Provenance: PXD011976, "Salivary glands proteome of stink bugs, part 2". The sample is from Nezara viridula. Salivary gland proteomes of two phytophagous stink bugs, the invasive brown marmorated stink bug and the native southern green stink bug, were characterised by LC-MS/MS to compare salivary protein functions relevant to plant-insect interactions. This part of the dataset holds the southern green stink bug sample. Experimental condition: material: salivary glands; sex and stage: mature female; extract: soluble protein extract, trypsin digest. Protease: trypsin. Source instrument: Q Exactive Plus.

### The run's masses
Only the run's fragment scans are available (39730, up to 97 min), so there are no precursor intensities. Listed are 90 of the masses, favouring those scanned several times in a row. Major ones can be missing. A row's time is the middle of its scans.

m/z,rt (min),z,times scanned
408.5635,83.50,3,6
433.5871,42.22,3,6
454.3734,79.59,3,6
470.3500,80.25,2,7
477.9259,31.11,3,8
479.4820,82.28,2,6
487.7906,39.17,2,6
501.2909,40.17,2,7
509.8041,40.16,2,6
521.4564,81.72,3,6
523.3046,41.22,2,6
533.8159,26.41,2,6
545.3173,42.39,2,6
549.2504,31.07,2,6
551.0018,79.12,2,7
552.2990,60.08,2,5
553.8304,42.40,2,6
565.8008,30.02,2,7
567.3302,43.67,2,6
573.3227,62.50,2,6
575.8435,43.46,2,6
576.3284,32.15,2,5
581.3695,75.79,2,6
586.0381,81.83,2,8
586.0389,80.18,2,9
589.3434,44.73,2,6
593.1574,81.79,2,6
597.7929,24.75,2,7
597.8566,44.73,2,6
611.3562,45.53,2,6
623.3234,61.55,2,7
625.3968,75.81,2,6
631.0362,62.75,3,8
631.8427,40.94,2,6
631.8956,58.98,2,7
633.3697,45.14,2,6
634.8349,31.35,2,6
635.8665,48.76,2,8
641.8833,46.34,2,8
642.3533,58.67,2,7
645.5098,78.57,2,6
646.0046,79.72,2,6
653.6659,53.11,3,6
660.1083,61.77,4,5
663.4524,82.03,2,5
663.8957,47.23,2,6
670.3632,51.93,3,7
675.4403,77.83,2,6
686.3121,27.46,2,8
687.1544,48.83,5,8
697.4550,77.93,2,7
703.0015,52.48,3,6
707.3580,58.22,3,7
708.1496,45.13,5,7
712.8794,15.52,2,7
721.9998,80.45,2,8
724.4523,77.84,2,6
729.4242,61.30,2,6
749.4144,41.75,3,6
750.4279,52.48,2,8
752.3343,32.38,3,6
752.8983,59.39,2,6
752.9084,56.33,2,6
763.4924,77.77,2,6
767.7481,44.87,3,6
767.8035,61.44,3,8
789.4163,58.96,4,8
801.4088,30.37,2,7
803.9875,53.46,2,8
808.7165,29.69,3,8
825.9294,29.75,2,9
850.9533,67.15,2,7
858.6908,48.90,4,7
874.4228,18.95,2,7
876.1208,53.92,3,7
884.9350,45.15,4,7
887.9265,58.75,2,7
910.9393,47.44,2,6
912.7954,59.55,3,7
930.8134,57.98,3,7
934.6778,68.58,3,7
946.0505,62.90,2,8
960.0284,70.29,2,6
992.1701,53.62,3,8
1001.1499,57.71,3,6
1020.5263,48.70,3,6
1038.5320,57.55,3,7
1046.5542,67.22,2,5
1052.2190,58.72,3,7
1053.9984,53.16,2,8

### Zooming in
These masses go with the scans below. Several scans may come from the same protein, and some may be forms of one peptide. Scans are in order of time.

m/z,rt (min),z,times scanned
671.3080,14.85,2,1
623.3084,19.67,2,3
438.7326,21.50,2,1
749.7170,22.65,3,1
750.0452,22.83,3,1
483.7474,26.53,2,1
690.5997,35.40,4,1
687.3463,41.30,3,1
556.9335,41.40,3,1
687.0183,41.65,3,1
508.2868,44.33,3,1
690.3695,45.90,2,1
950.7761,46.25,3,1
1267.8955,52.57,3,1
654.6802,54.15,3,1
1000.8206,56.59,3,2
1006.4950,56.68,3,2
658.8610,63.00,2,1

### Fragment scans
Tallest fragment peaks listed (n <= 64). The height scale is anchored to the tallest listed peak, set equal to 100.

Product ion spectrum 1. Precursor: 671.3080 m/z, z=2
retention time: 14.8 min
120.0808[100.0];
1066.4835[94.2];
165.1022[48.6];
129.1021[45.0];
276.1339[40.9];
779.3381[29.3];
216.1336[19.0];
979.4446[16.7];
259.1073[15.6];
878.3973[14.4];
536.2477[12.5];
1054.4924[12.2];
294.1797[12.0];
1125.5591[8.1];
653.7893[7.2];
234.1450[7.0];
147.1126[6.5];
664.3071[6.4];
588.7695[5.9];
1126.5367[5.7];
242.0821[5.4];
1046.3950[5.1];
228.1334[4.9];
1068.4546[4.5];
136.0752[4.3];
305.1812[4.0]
Assignments:
mz,ion
120.0808,imm(F)
129.1021,y1-H2O
147.1126,y1
259.1073,b2-NH3
276.1339,b2
305.1812,y3
536.2477,y5
588.7695,y11-H2O++
664.3071,y6
779.3381,y7
878.3973,y8
979.4446,y9
1066.4835,y10
Proposed peptide: FQSTVDQC(cam)ASAK 98%

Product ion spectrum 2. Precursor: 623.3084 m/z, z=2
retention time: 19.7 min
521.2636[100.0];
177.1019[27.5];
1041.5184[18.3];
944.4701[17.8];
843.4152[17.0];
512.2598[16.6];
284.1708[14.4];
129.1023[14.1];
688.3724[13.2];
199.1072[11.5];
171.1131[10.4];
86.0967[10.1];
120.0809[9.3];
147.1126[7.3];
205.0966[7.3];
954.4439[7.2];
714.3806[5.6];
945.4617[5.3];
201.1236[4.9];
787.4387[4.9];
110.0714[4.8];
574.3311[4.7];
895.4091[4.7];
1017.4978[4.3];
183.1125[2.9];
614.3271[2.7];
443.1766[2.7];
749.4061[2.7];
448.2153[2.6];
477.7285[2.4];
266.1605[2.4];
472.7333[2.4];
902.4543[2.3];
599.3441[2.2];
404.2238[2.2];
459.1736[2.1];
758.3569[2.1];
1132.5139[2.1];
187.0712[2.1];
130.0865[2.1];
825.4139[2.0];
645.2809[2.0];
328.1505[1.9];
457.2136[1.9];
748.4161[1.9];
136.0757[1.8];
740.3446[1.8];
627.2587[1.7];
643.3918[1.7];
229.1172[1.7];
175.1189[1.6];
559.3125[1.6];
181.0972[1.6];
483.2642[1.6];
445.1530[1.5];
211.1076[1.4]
Assignments:
mz,ion
86.0967,imm(L/I)
175.1189,y1
201.1236,a2
211.1076,b2-H2O
229.1172,b2
404.2238,y3
459.1736,b4
574.3311,y5
688.3724,y6
787.4387,y7
902.4543,y8
1017.4978,y9
1132.5139,y10
Proposed peptide: LDDDVNAVTQR 90%
Looks chimeric with: GFPTEDTTIHK [z=2] - y1 147.1126, b2 205.0966, y2 284.1708, y6 714.3806, y7 843.4152, y8 944.4701, y9 1041.5184

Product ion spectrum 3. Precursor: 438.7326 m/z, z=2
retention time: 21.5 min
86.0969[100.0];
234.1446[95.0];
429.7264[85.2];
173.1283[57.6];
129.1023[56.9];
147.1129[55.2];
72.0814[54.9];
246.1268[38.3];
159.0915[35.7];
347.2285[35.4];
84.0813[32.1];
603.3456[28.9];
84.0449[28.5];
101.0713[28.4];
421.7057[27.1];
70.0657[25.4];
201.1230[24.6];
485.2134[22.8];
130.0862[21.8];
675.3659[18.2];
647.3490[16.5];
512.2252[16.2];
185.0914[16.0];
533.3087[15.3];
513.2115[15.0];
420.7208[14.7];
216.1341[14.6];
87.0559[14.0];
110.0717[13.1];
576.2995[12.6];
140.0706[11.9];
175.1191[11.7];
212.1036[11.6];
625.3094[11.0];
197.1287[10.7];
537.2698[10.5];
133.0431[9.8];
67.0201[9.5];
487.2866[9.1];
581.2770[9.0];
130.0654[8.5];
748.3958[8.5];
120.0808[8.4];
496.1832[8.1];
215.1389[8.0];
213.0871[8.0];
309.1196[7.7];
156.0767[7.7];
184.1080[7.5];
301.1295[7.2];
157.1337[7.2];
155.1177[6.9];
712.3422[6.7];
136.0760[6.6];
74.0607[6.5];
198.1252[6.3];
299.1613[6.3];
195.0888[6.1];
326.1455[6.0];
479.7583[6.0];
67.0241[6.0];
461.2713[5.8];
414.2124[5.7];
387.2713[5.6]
Assignments:
mz,ion
74.0607,imm(T)
84.0449,imm(Q-NH3)
84.0813,imm(K-NH3)
86.0969,imm(L/I)
87.0559,imm(N)
101.0713,a1
129.1023,y1-H2O
130.0862,y1-NH3
147.1129,y1
159.0915,imm(W)
173.1283,internal LS-CO
201.1230,internal LS
212.1036,b2-H2O
213.0871,b2-NH3
216.1341,y2-H2O
234.1446,y2
301.1295,internal NW
326.1455,b3-H2O
347.2285,y3
414.2124,internal NWL
429.7264,p-H2O++
512.2252,b4-H2O
513.2115,b4-NH3
533.3087,y4
625.3094,b5-H2O
647.3490,y5
712.3422,b6-H2O
748.3958,y6
Proposed peptide: QTNWLSK 99%

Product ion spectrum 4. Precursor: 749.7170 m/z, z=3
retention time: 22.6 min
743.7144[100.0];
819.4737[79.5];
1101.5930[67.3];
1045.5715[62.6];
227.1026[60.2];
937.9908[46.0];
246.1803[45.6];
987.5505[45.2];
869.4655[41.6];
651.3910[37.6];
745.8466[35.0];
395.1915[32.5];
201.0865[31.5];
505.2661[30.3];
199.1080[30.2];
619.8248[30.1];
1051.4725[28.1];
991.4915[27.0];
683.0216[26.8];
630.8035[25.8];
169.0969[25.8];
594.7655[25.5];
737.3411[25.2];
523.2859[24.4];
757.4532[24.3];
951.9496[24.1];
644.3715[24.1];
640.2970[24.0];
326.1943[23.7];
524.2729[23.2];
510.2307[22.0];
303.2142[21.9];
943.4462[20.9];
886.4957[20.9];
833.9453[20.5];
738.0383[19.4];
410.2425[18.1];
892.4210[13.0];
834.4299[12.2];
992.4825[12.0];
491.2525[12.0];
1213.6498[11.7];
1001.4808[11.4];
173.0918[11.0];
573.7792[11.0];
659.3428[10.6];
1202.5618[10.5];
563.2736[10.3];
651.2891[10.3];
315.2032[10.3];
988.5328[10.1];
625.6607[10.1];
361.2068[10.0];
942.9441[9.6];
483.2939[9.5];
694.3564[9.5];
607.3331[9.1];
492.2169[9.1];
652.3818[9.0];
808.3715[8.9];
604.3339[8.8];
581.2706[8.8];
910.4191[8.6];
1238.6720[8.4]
Assignments:
mz,ion
173.0918,a2
201.0865,b2
246.1803,y2
492.2169,b5-H2O
510.2307,b5
573.7792,b11++
581.2706,b6
619.8248,y11++
630.8035,b12++
644.3715,y6
659.3428,y18+++
683.0216,y19+++
694.3564,b7
737.3411,b14-NH3++
743.7144,p-H2O+++
745.8466,b14++
757.4532,y7
833.9453,y15++
869.4655,y16++
886.4957,y8
892.4210,b9-H2O
910.4191,b9
937.9908,y17++
942.9441,b18-H2O++
943.4462,b18-NH3++
951.9496,b18++
987.5505,y9
988.5328,y18++
991.4915,b10-H2O
992.4825,b19-H2O++
1001.4808,b19++
1101.5930,y10
1238.6720,y11
Proposed peptide: EAATHAIESVHNTEINGQVVK 99%

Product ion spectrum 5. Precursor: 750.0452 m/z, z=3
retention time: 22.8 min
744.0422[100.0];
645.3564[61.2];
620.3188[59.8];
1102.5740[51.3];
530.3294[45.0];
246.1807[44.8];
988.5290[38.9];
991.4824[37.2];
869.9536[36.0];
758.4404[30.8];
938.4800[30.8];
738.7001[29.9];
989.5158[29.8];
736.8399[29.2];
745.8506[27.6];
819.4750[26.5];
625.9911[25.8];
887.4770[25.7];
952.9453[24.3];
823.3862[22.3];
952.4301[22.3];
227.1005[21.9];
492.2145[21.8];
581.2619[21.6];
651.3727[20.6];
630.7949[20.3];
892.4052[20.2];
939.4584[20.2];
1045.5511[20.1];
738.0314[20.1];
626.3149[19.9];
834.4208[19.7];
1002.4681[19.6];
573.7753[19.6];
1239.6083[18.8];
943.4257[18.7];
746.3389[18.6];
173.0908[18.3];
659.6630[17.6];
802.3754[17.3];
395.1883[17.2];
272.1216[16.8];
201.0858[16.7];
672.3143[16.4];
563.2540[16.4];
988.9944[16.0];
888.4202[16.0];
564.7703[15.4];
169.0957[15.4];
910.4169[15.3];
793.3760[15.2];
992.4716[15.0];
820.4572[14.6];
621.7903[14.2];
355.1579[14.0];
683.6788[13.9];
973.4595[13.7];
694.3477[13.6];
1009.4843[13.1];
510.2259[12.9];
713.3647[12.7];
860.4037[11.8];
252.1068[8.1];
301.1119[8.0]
Compared with scan 4, this peptide measures about 0.98 Da heavier. The peaks in common include that scan's b5, b6, b7, b9, b11++, b12++, b14++ and y2. Shifted by that mass, divided by the ion's charge: that scan's b18++ to 952.4301, y6 to 645.3564, y7 to 758.4404, y8 to 887.4770, y9 to 988.5290.
Assignments:
mz,ion
173.0908,a2
201.0858,b2
246.1807,y2
252.1068,internal HN
272.1216,b3
301.1119,internal N(deam)GQ
355.1579,b4-H2O
492.2145,b5-H2O
510.2259,b5
530.3294,y5
563.2540,b6-H2O
564.7703,b11-H2O++
573.7753,b11++
581.2619,b6
620.3188,y11++
621.7903,b12-H2O++
630.7949,b12++
645.3564,y6
659.6630,y18+++
672.3143,b13-H2O++
694.3477,b7
713.3647,y13++
736.8399,b14-H2O++
744.0422,p-H2O+++
745.8506,b14++
758.4404,y7
793.3760,b15-H2O++
802.3754,b15++
823.3862,b8
834.4208,y15++
869.9536,y16++
887.4770,y8
888.4202,b17++
892.4052,b9-H2O
910.4169,b9
938.4800,y17++
943.4257,b18-H2O++
952.4301,b18++
988.5290,y9
988.9944,y18++
991.4824,b10-H2O
1009.4843,b10
1102.5740,y10
1239.6083,y11
Proposed peptide: EAATHAIESVHNTEIN(deam)GQVVK 99%

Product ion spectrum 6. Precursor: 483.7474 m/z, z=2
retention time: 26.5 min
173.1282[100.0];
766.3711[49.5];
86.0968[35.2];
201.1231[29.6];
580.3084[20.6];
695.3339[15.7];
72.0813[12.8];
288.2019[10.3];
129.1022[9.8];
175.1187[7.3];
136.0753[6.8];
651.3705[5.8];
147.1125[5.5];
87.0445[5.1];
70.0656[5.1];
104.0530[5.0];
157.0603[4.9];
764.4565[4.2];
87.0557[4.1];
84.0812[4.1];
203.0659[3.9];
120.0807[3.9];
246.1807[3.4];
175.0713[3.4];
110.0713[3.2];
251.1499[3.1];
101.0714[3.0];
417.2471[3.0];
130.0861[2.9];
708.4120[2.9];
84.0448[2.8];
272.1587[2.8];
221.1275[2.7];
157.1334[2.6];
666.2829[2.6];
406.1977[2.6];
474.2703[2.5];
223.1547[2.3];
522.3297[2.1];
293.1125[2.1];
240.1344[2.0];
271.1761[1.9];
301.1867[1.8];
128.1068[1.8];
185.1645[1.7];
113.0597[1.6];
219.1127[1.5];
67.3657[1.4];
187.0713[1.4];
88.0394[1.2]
Assignments: nothing assigned
Proposed peptide: none found

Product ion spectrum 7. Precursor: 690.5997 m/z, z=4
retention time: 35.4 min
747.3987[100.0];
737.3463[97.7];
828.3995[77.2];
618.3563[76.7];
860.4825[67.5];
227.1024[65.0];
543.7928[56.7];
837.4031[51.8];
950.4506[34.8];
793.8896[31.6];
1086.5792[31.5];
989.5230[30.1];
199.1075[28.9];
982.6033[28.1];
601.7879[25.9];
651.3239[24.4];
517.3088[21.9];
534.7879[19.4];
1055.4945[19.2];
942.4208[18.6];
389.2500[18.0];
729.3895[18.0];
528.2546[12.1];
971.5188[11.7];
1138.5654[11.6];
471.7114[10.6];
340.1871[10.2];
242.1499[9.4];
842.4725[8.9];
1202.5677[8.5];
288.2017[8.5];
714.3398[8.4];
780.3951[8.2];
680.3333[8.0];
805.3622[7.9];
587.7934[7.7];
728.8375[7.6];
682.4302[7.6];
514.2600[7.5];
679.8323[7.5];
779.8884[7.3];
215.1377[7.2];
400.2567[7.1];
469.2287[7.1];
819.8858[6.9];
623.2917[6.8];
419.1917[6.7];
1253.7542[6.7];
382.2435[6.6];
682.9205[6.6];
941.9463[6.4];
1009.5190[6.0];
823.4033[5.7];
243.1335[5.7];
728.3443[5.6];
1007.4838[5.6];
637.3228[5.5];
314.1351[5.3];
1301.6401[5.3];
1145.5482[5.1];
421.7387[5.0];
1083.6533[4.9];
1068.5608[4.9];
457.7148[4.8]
Assignments:
mz,ion
199.1075,internal PE-CO
215.1377,internal TL
227.1024,internal PE
243.1335,internal EI
288.2017,y2
314.1351,internal SPE
340.1871,internal PEI
389.2500,y3
419.1917,internal FVGD
421.7387,y7-H2O++
469.2287,internal PEIE
471.7114,b8++
517.3088,y4
528.2546,b9++
534.7879,y9-H2O++
543.7928,y9++
601.7879,b10++
618.3563,y5
651.3239,b11++
679.8323,b12++
680.3333,b12++ 13C
728.3443,b13-H2O++
728.8375,b13-NH3++
729.3895,y6-H2O
737.3463,b13++
747.3987,y6
793.8896,b14++
805.3622,b7
828.3995,b15-H2O++
837.4031,b15++
842.4725,y7-H2O
860.4825,y7
941.9463,b17-NH3++
942.4208,b8
950.4506,b17++
971.5188,y8-H2O
989.5230,y8
1055.4945,b9
1068.5608,y9-H2O
1086.5792,y9
1202.5677,b10
1301.6401,b11
Proposed peptide: LDTSNHHHIFVGDLSPEIETQTLR 99%

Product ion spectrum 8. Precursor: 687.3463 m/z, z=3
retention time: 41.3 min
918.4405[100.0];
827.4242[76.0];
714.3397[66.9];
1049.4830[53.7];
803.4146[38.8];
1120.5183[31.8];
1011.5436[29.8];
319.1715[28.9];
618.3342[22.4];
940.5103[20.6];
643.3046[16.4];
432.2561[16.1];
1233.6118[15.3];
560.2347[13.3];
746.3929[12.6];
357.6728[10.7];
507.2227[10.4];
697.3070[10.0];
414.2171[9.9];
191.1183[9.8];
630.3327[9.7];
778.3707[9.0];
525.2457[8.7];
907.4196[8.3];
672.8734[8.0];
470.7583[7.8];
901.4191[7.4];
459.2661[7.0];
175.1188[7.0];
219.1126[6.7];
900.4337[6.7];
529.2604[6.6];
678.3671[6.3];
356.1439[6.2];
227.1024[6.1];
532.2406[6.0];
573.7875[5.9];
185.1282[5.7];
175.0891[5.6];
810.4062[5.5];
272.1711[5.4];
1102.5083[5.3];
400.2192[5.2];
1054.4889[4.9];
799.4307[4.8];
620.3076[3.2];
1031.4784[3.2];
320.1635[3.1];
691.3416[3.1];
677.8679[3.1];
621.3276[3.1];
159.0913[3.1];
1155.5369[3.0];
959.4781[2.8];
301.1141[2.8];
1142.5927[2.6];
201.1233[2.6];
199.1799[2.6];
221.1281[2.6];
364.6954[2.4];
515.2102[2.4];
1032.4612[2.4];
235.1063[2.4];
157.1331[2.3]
Assignments:
mz,ion
157.1331,internal AI-CO
159.0913,imm(W)
175.1188,y1
185.1282,internal AI
301.1141,internal N(deam)GQ
319.1715,y3
357.6728,b7++
364.6954,y6-H2O++
400.2192,b4
414.2171,b8++
432.2561,y4
470.7583,b9++
525.2457,y9++
529.2604,b5
618.3342,y5
620.3076,b12-H2O++
643.3046,b6
714.3397,b7
746.3929,y6
799.4307,a8
803.4146,y7
827.4242,b8
900.4337,y8-H2O
901.4191,y8-NH3
918.4405,y8
940.5103,b9
1011.5436,b10
1031.4784,y9-H2O
1032.4612,y9-NH3
1049.4830,y9
1102.5083,y10-H2O
1120.5183,y10
1142.5927,b11
1233.6118,y11
Proposed peptide: KAEAENAILAMN(deam)GQWLGSR 99%

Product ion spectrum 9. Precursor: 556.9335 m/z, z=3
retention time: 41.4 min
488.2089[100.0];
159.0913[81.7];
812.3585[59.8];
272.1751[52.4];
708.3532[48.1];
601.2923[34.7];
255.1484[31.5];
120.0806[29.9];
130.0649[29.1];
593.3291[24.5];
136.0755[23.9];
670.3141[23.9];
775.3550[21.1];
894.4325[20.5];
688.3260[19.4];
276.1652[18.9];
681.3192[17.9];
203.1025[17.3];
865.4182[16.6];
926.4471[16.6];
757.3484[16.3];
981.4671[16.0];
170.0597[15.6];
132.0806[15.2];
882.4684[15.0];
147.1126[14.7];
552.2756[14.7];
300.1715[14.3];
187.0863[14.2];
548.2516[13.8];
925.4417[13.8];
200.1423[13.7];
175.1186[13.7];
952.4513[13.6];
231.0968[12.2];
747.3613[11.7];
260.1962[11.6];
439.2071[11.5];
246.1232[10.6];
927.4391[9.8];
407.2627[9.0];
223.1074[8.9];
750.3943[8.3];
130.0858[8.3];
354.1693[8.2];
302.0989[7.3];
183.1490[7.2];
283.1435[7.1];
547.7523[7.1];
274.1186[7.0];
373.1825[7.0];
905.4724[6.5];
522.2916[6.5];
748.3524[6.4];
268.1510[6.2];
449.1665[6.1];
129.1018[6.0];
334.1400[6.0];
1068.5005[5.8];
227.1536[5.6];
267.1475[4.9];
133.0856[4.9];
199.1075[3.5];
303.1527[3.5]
Assignments:
mz,ion
120.0806,imm(F)
129.1018,y1-H2O
130.0858,y1-NH3
147.1126,y1
159.0913,imm(W)
246.1232,internal SW-CO
260.1962,y2
274.1186,internal SW
302.0989,internal DAD
334.1400,internal ADF
373.1825,b3
407.2627,y3
439.2071,y7-NH3++
449.1665,internal DADF
488.2089,b4
522.2916,y4
593.3291,y5
601.2923,b5
670.3141,b6-H2O
688.3260,b6
708.3532,y6
747.3613,a7
757.3484,b7-H2O
775.3550,b7
894.4325,y7
981.4671,y8
1068.5005,y9
Proposed peptide: RTDDISSWDADFLK 99%

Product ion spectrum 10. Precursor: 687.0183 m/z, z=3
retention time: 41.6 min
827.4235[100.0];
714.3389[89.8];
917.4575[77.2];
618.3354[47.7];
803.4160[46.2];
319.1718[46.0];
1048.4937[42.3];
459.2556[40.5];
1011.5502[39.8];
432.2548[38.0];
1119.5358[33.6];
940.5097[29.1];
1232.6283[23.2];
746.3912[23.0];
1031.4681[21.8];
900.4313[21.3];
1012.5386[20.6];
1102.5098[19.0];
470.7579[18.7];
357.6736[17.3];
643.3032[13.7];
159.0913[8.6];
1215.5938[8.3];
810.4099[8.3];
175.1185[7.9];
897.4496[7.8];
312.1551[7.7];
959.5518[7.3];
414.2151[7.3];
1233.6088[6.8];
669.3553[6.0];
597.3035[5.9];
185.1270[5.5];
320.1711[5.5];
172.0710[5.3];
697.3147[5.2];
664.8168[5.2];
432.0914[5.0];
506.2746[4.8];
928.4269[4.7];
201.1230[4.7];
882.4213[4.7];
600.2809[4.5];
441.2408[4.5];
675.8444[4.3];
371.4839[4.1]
Relative to scan 8, the neutral mass is about 0.98 Da lighter. The peaks in common include scan 8's b9++, b10, y1, y3, y4, y5, y6 and y7. Shifted by that mass: that scan's y8 to 917.4575, y9 to 1048.4937, y10 to 1119.5358, y11 to 1232.6283.
Assignments:
mz,ion
159.0913,imm(W)
172.0710,internal NG
175.1185,y1
185.1270,internal AI
312.1551,b3-NH3
319.1718,y3
357.6736,b7++
414.2151,b8++
432.2548,y4
470.7579,b9++
506.2746,b10++
618.3354,y5
643.3032,b6
697.3147,b7-NH3
714.3389,b7
746.3912,y6
803.4160,y7
827.4235,b8
900.4313,y8-NH3
917.4575,y8
940.5097,b9
1011.5502,b10
1031.4681,y9-NH3
1048.4937,y9
1102.5098,y10-NH3
1119.5358,y10
1215.5938,y11-NH3
1232.6283,y11
Proposed peptide: KAEAENAILAMNGQWLGSR 99%

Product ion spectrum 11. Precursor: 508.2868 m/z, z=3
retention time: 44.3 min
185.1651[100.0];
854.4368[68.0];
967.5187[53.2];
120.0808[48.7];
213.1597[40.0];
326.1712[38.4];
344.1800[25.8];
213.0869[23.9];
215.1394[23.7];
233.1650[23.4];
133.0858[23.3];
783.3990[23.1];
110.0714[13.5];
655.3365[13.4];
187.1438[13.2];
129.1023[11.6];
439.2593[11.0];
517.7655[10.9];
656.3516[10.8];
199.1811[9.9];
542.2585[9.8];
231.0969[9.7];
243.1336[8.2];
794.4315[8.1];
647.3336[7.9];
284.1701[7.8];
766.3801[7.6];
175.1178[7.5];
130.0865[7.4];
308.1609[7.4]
Assignments:
mz,ion
110.0714,imm(H)
129.1023,y1-H2O
130.0865,y1-NH3
185.1651,a2
187.1438,internal TI-CO
213.0869,internal ET-H2O
213.1597,b2
215.1394,internal TI
231.0969,internal ET
243.1336,internal LE
284.1701,y2
326.1712,internal LET-H2O
344.1800,internal LET
542.2585,y4
647.3336,y11-NH3++
655.3365,y5
766.3801,y6-NH3
783.3990,y6
854.4368,y7
967.5187,y8
Proposed peptide: VLETILAQIEEHK 99%

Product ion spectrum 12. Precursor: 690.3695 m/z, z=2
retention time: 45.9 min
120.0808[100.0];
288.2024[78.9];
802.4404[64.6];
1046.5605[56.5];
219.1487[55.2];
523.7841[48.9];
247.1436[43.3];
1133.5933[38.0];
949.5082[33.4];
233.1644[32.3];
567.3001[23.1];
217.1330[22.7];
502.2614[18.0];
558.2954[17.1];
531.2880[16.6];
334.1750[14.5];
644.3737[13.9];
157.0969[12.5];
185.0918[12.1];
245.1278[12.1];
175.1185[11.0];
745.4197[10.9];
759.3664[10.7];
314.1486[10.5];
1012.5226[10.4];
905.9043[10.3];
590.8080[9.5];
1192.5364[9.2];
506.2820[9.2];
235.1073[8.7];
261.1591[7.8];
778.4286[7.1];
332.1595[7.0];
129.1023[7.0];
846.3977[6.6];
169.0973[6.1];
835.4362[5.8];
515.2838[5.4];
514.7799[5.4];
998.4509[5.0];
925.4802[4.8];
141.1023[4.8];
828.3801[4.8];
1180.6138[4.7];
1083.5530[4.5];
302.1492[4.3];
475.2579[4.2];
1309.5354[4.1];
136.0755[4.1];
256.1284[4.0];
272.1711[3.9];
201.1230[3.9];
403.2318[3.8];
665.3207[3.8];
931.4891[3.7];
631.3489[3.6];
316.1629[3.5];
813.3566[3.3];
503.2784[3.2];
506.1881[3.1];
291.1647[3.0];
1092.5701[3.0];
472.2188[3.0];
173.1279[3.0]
Assignments:
mz,ion
120.0808,imm(F)
157.0969,internal SP-CO
175.1185,y1
185.0918,internal SP
217.1330,internal PF-CO
219.1487,a2
235.1073,internal FS
245.1278,internal PF
247.1436,b2
288.2024,y2
302.1492,internal PFG
314.1486,internal FSP-H2O
316.1629,b3-H2O
332.1595,internal FSP
334.1750,b3
403.2318,y3
475.2579,y8++
514.7799,y9-H2O++
515.2838,y9-H2O++ 13C
523.7841,y9++
531.2880,y4
558.2954,y10-H2O++
567.3001,y10++
644.3737,y5
745.4197,y6
802.4404,y7
931.4891,y8-H2O
949.5082,y8
1046.5605,y9
1133.5933,y10
Proposed peptide: VFSPFGTIQDIR 99%

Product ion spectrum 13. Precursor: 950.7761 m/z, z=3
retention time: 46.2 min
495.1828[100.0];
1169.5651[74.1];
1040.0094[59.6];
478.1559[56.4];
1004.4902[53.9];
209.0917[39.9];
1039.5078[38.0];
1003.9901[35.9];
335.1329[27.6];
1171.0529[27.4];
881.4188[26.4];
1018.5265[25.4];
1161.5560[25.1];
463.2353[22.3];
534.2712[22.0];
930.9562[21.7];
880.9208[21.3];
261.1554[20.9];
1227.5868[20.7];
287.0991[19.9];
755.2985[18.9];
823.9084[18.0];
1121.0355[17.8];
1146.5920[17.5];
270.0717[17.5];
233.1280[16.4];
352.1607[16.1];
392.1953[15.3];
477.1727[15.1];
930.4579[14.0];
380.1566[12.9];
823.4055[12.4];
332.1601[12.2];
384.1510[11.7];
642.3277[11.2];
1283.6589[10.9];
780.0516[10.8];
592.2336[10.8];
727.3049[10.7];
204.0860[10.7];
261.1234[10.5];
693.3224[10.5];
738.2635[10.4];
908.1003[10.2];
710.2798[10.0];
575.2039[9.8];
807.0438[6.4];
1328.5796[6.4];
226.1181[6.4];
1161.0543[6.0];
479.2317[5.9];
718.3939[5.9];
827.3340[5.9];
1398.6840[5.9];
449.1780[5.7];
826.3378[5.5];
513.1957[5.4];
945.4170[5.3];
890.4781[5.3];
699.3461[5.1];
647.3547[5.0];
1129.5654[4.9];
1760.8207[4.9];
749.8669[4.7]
Assignments:
mz,ion
209.0917,b2-H2O
233.1280,internal PY-CO
261.1234,internal PY
261.1554,y2
287.0991,internal GND
332.1601,internal PYA
380.1566,b4-H2O
384.1510,internal PGND
392.1953,y3
463.2353,y4
479.2317,internal PYAF
495.1828,b5-H2O
513.1957,b5
534.2712,y5
592.2336,b6-H2O
642.3277,y13++
647.3547,y6
693.3224,internal PYAFVD
699.3461,y14++
718.3939,y7
749.8669,y15++
755.2985,b7-H2O
823.4055,y16++
823.9084,y16++ 13C
826.3378,b8-H2O
827.3340,b8-NH3
880.9208,y17++
881.4188,y17++ 13C
890.4781,y9
930.4579,y18++
930.9562,y18++ 13C
945.4170,b17++
1003.9901,y19++
1004.4902,y19++ 13C
1018.5265,y11
1039.5078,y20++
1040.0094,y20++ 13C
1121.0355,y21++
1129.5654,y12-NH3
1146.5920,y12
1161.0543,y22-NH3++
1169.5651,y22++
1283.6589,y13
1760.8207,y17
Proposed peptide: EPGNDPYAFVDFTNHQGAATALAAMNK 99%

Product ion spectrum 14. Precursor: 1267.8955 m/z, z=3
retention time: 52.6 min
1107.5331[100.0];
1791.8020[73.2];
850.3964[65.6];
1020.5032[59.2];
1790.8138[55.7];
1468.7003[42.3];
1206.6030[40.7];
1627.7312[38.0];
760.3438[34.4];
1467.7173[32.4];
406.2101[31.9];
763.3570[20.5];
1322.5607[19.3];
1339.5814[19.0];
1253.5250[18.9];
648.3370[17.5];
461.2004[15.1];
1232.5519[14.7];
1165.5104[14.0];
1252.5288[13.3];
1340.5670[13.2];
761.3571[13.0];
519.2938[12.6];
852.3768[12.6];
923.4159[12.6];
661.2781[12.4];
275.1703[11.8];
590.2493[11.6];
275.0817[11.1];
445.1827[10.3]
Assignments:
mz,ion
275.0817,internal NC(cam)
275.1703,y2
406.2101,y3
461.2004,internal PTFD
519.2938,y4
648.3370,y5
661.2781,b6
760.3438,b7
763.3570,y6
850.3964,y7
923.4159,b8
1020.5032,y9
1107.5331,y10
1165.5104,b10
1206.6030,y11
1252.5288,b11
1253.5250,b11 13C
1322.5607,b12-NH3
1339.5814,b12
1467.7173,y14
1627.7312,y15
1790.8138,y16
1791.8020,y16 13C
Proposed peptide: APTFDEVYNQSSPTNC(cam)TVYC(cam)GGFVSGISDELMQK 99%

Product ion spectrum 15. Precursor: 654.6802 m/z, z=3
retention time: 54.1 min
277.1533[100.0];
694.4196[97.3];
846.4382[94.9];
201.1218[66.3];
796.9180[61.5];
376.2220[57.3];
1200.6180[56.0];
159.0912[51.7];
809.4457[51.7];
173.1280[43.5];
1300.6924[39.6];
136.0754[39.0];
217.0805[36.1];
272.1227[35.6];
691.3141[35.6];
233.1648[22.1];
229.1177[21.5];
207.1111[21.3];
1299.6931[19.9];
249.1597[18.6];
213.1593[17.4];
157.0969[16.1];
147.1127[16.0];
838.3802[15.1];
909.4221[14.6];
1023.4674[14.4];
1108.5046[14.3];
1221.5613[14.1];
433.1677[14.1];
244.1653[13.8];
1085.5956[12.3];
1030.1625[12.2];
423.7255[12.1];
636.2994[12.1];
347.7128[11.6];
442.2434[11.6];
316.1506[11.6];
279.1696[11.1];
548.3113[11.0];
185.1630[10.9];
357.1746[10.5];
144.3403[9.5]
Assignments:
mz,ion
136.0754,imm(Y)
147.1127,y1
173.1280,a2
201.1218,b2
316.1506,internal SEV
347.7128,y6++
548.3113,internal PHTLV
694.4196,y6
809.4457,y7
1085.5956,y9
1200.6180,y10
1299.6931,y11
Proposed peptide: ISFSEVVDYIDPHTLVK 90%
Looks chimeric with: LAEELTTALNAFQEMQR [z=3] - y5 691.3141, y6 838.3802, y7 909.4221, y8 1023.4674

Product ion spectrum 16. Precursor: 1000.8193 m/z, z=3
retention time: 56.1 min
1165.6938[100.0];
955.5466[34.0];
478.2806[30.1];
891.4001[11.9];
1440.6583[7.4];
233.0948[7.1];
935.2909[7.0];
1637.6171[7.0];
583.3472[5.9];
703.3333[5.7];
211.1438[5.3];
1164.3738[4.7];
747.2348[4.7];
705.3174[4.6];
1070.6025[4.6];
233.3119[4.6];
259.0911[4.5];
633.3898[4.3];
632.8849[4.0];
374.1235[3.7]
Assignments:
mz,ion
211.1438,internal PL
233.0948,b2
259.0911,internal EE
478.2806,y9++
583.3472,y11++
632.8849,y12++
633.3898,y12++ 13C
703.3333,b6
891.4001,b8
955.5466,y9
1165.6938,y11
1637.6171,b14
Proposed peptide: TMLEDLGMDEDEEEVVPLPNVNSAILK 90%

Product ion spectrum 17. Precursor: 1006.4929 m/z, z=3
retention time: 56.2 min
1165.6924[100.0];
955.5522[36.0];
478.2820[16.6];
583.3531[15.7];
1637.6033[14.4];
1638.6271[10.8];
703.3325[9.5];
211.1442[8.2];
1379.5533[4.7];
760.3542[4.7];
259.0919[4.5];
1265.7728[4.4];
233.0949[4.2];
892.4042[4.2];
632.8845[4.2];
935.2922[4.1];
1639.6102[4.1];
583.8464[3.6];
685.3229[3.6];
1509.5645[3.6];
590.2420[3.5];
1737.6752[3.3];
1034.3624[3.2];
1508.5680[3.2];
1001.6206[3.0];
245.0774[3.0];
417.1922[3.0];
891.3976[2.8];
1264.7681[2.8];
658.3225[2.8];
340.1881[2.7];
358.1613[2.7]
Assignments:
mz,ion
211.1442,internal PL
233.0949,b2
245.0774,internal ED
259.0919,internal EE
358.1613,internal LED
478.2820,y9++
583.3531,y11++
632.8845,y12++
685.3229,b6-H2O
703.3325,b6
760.3542,b7
955.5522,y9
1165.6924,y11
1264.7681,y12
1265.7728,y12 13C
Proposed peptide: TMLEDLGM(ox)DEDEEEVVPLPNVNSAILK selected as M+1 90%

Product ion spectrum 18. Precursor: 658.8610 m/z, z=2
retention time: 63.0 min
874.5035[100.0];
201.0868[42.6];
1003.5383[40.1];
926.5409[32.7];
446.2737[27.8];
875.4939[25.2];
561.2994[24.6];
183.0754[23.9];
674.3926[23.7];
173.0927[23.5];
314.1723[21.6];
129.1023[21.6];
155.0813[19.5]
Assignments:
mz,ion
129.1023,y1-H2O
173.0927,a2
183.0754,b2-H2O
201.0868,b2
314.1723,b3
446.2737,y3
561.2994,y4
674.3926,y5
874.5035,y7
1003.5383,y8
Proposed peptide: EALESLLDWLK 99%

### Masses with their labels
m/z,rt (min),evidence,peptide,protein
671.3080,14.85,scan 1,FQSTVDQC(cam)ASAK,Microtubule-actin cross-linking factor 1 (A0A9P0GZD7)
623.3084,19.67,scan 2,LDDDVNAVTQR,Microtubule-actin cross-linking factor 1 (A0A9P0GZD7)
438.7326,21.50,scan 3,QTNWLSK,Ras-related protein Rab-8A (A0A9P0E177)
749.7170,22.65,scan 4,EAATHAIESVHNTEINGQVVK,RRM domain-containing protein (A0A9P0E3B1)
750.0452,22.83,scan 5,EAATHAIESVHNTEIN(deam)GQVVK,RRM domain-containing protein (A0A9P0E3B1)
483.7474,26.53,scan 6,unlabelled,-
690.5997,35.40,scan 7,LDTSNHHHIFVGDLSPEIETQTLR,RRM domain-containing protein (A0A9P0E3B1)
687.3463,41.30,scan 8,KAEAENAILAMN(deam)GQWLGSR,RRM domain-containing protein (A0A9P0E3B1)
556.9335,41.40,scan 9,RTDDISSWDADFLK,SKP1 component POZ domain-containing protein (A0A9P0H2E5)
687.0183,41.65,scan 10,KAEAENAILAMNGQWLGSR,RRM domain-containing protein (A0A9P0E3B1)
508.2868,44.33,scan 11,VLETILAQIEEHK,Microtubule-actin cross-linking factor 1 (A0A9P0GZD7)
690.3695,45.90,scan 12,VFSPFGTIQDIR,RRM domain-containing protein (A0A9P0E3B1)
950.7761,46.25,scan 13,EPGNDPYAFVDFTNHQGAATALAAMNK,RRM domain-containing protein (A0A9P0E3B1)
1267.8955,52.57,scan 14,APTFDEVYNQSSPTNC(cam)TVYC(cam)GGFVSGISDELMQK,RRM domain-containing protein (A0A9P0E3B1)
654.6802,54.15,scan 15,ISFSEVVDYIDPHTLVK,Microtubule-actin cross-linking factor 1 (A0A9P0GZD7)
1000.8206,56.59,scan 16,TMLEDLGMDEDEEEVVPLPNVNSAILK,SKP1 component POZ domain-containing protein (A0A9P0H2E5)
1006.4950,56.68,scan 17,TMLEDLGM(ox)DEDEEEVVPLPNVNSAILK selected as M+1,SKP1 component POZ domain-containing protein (A0A9P0H2E5)
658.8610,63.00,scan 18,EALESLLDWLK,Microtubule-actin cross-linking factor 1 (A0A9P0GZD7)

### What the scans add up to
- Scans 1, 2, 11, 15 and 18: 5 peptides of Microtubule-actin cross-linking factor 1 (NEZAVI_LOCUS4023, A0A9P0GZD7). These scans cover residues 563-574, 1156-1166, 2018-2034, 5824-5836 and 6021-6031 of its 6737 residues.
- Scans 4, 5, 7, 8, 10, 12, 13 and 14: 6 peptides of RRM domain-containing protein (NEZAVI_LOCUS3803, A0A9P0E3B1). These scans cover residues 42-68, 90-113, 147-165, 191-236 and 252-272 of its 396 residues.
- Scans 9, 16 and 17: 2 peptides of SKP1 component POZ domain-containing protein (NEZAVI_LOCUS1273, A0A9P0H2E5). These scans cover residues 29-55 and 80-93 of its 142 residues.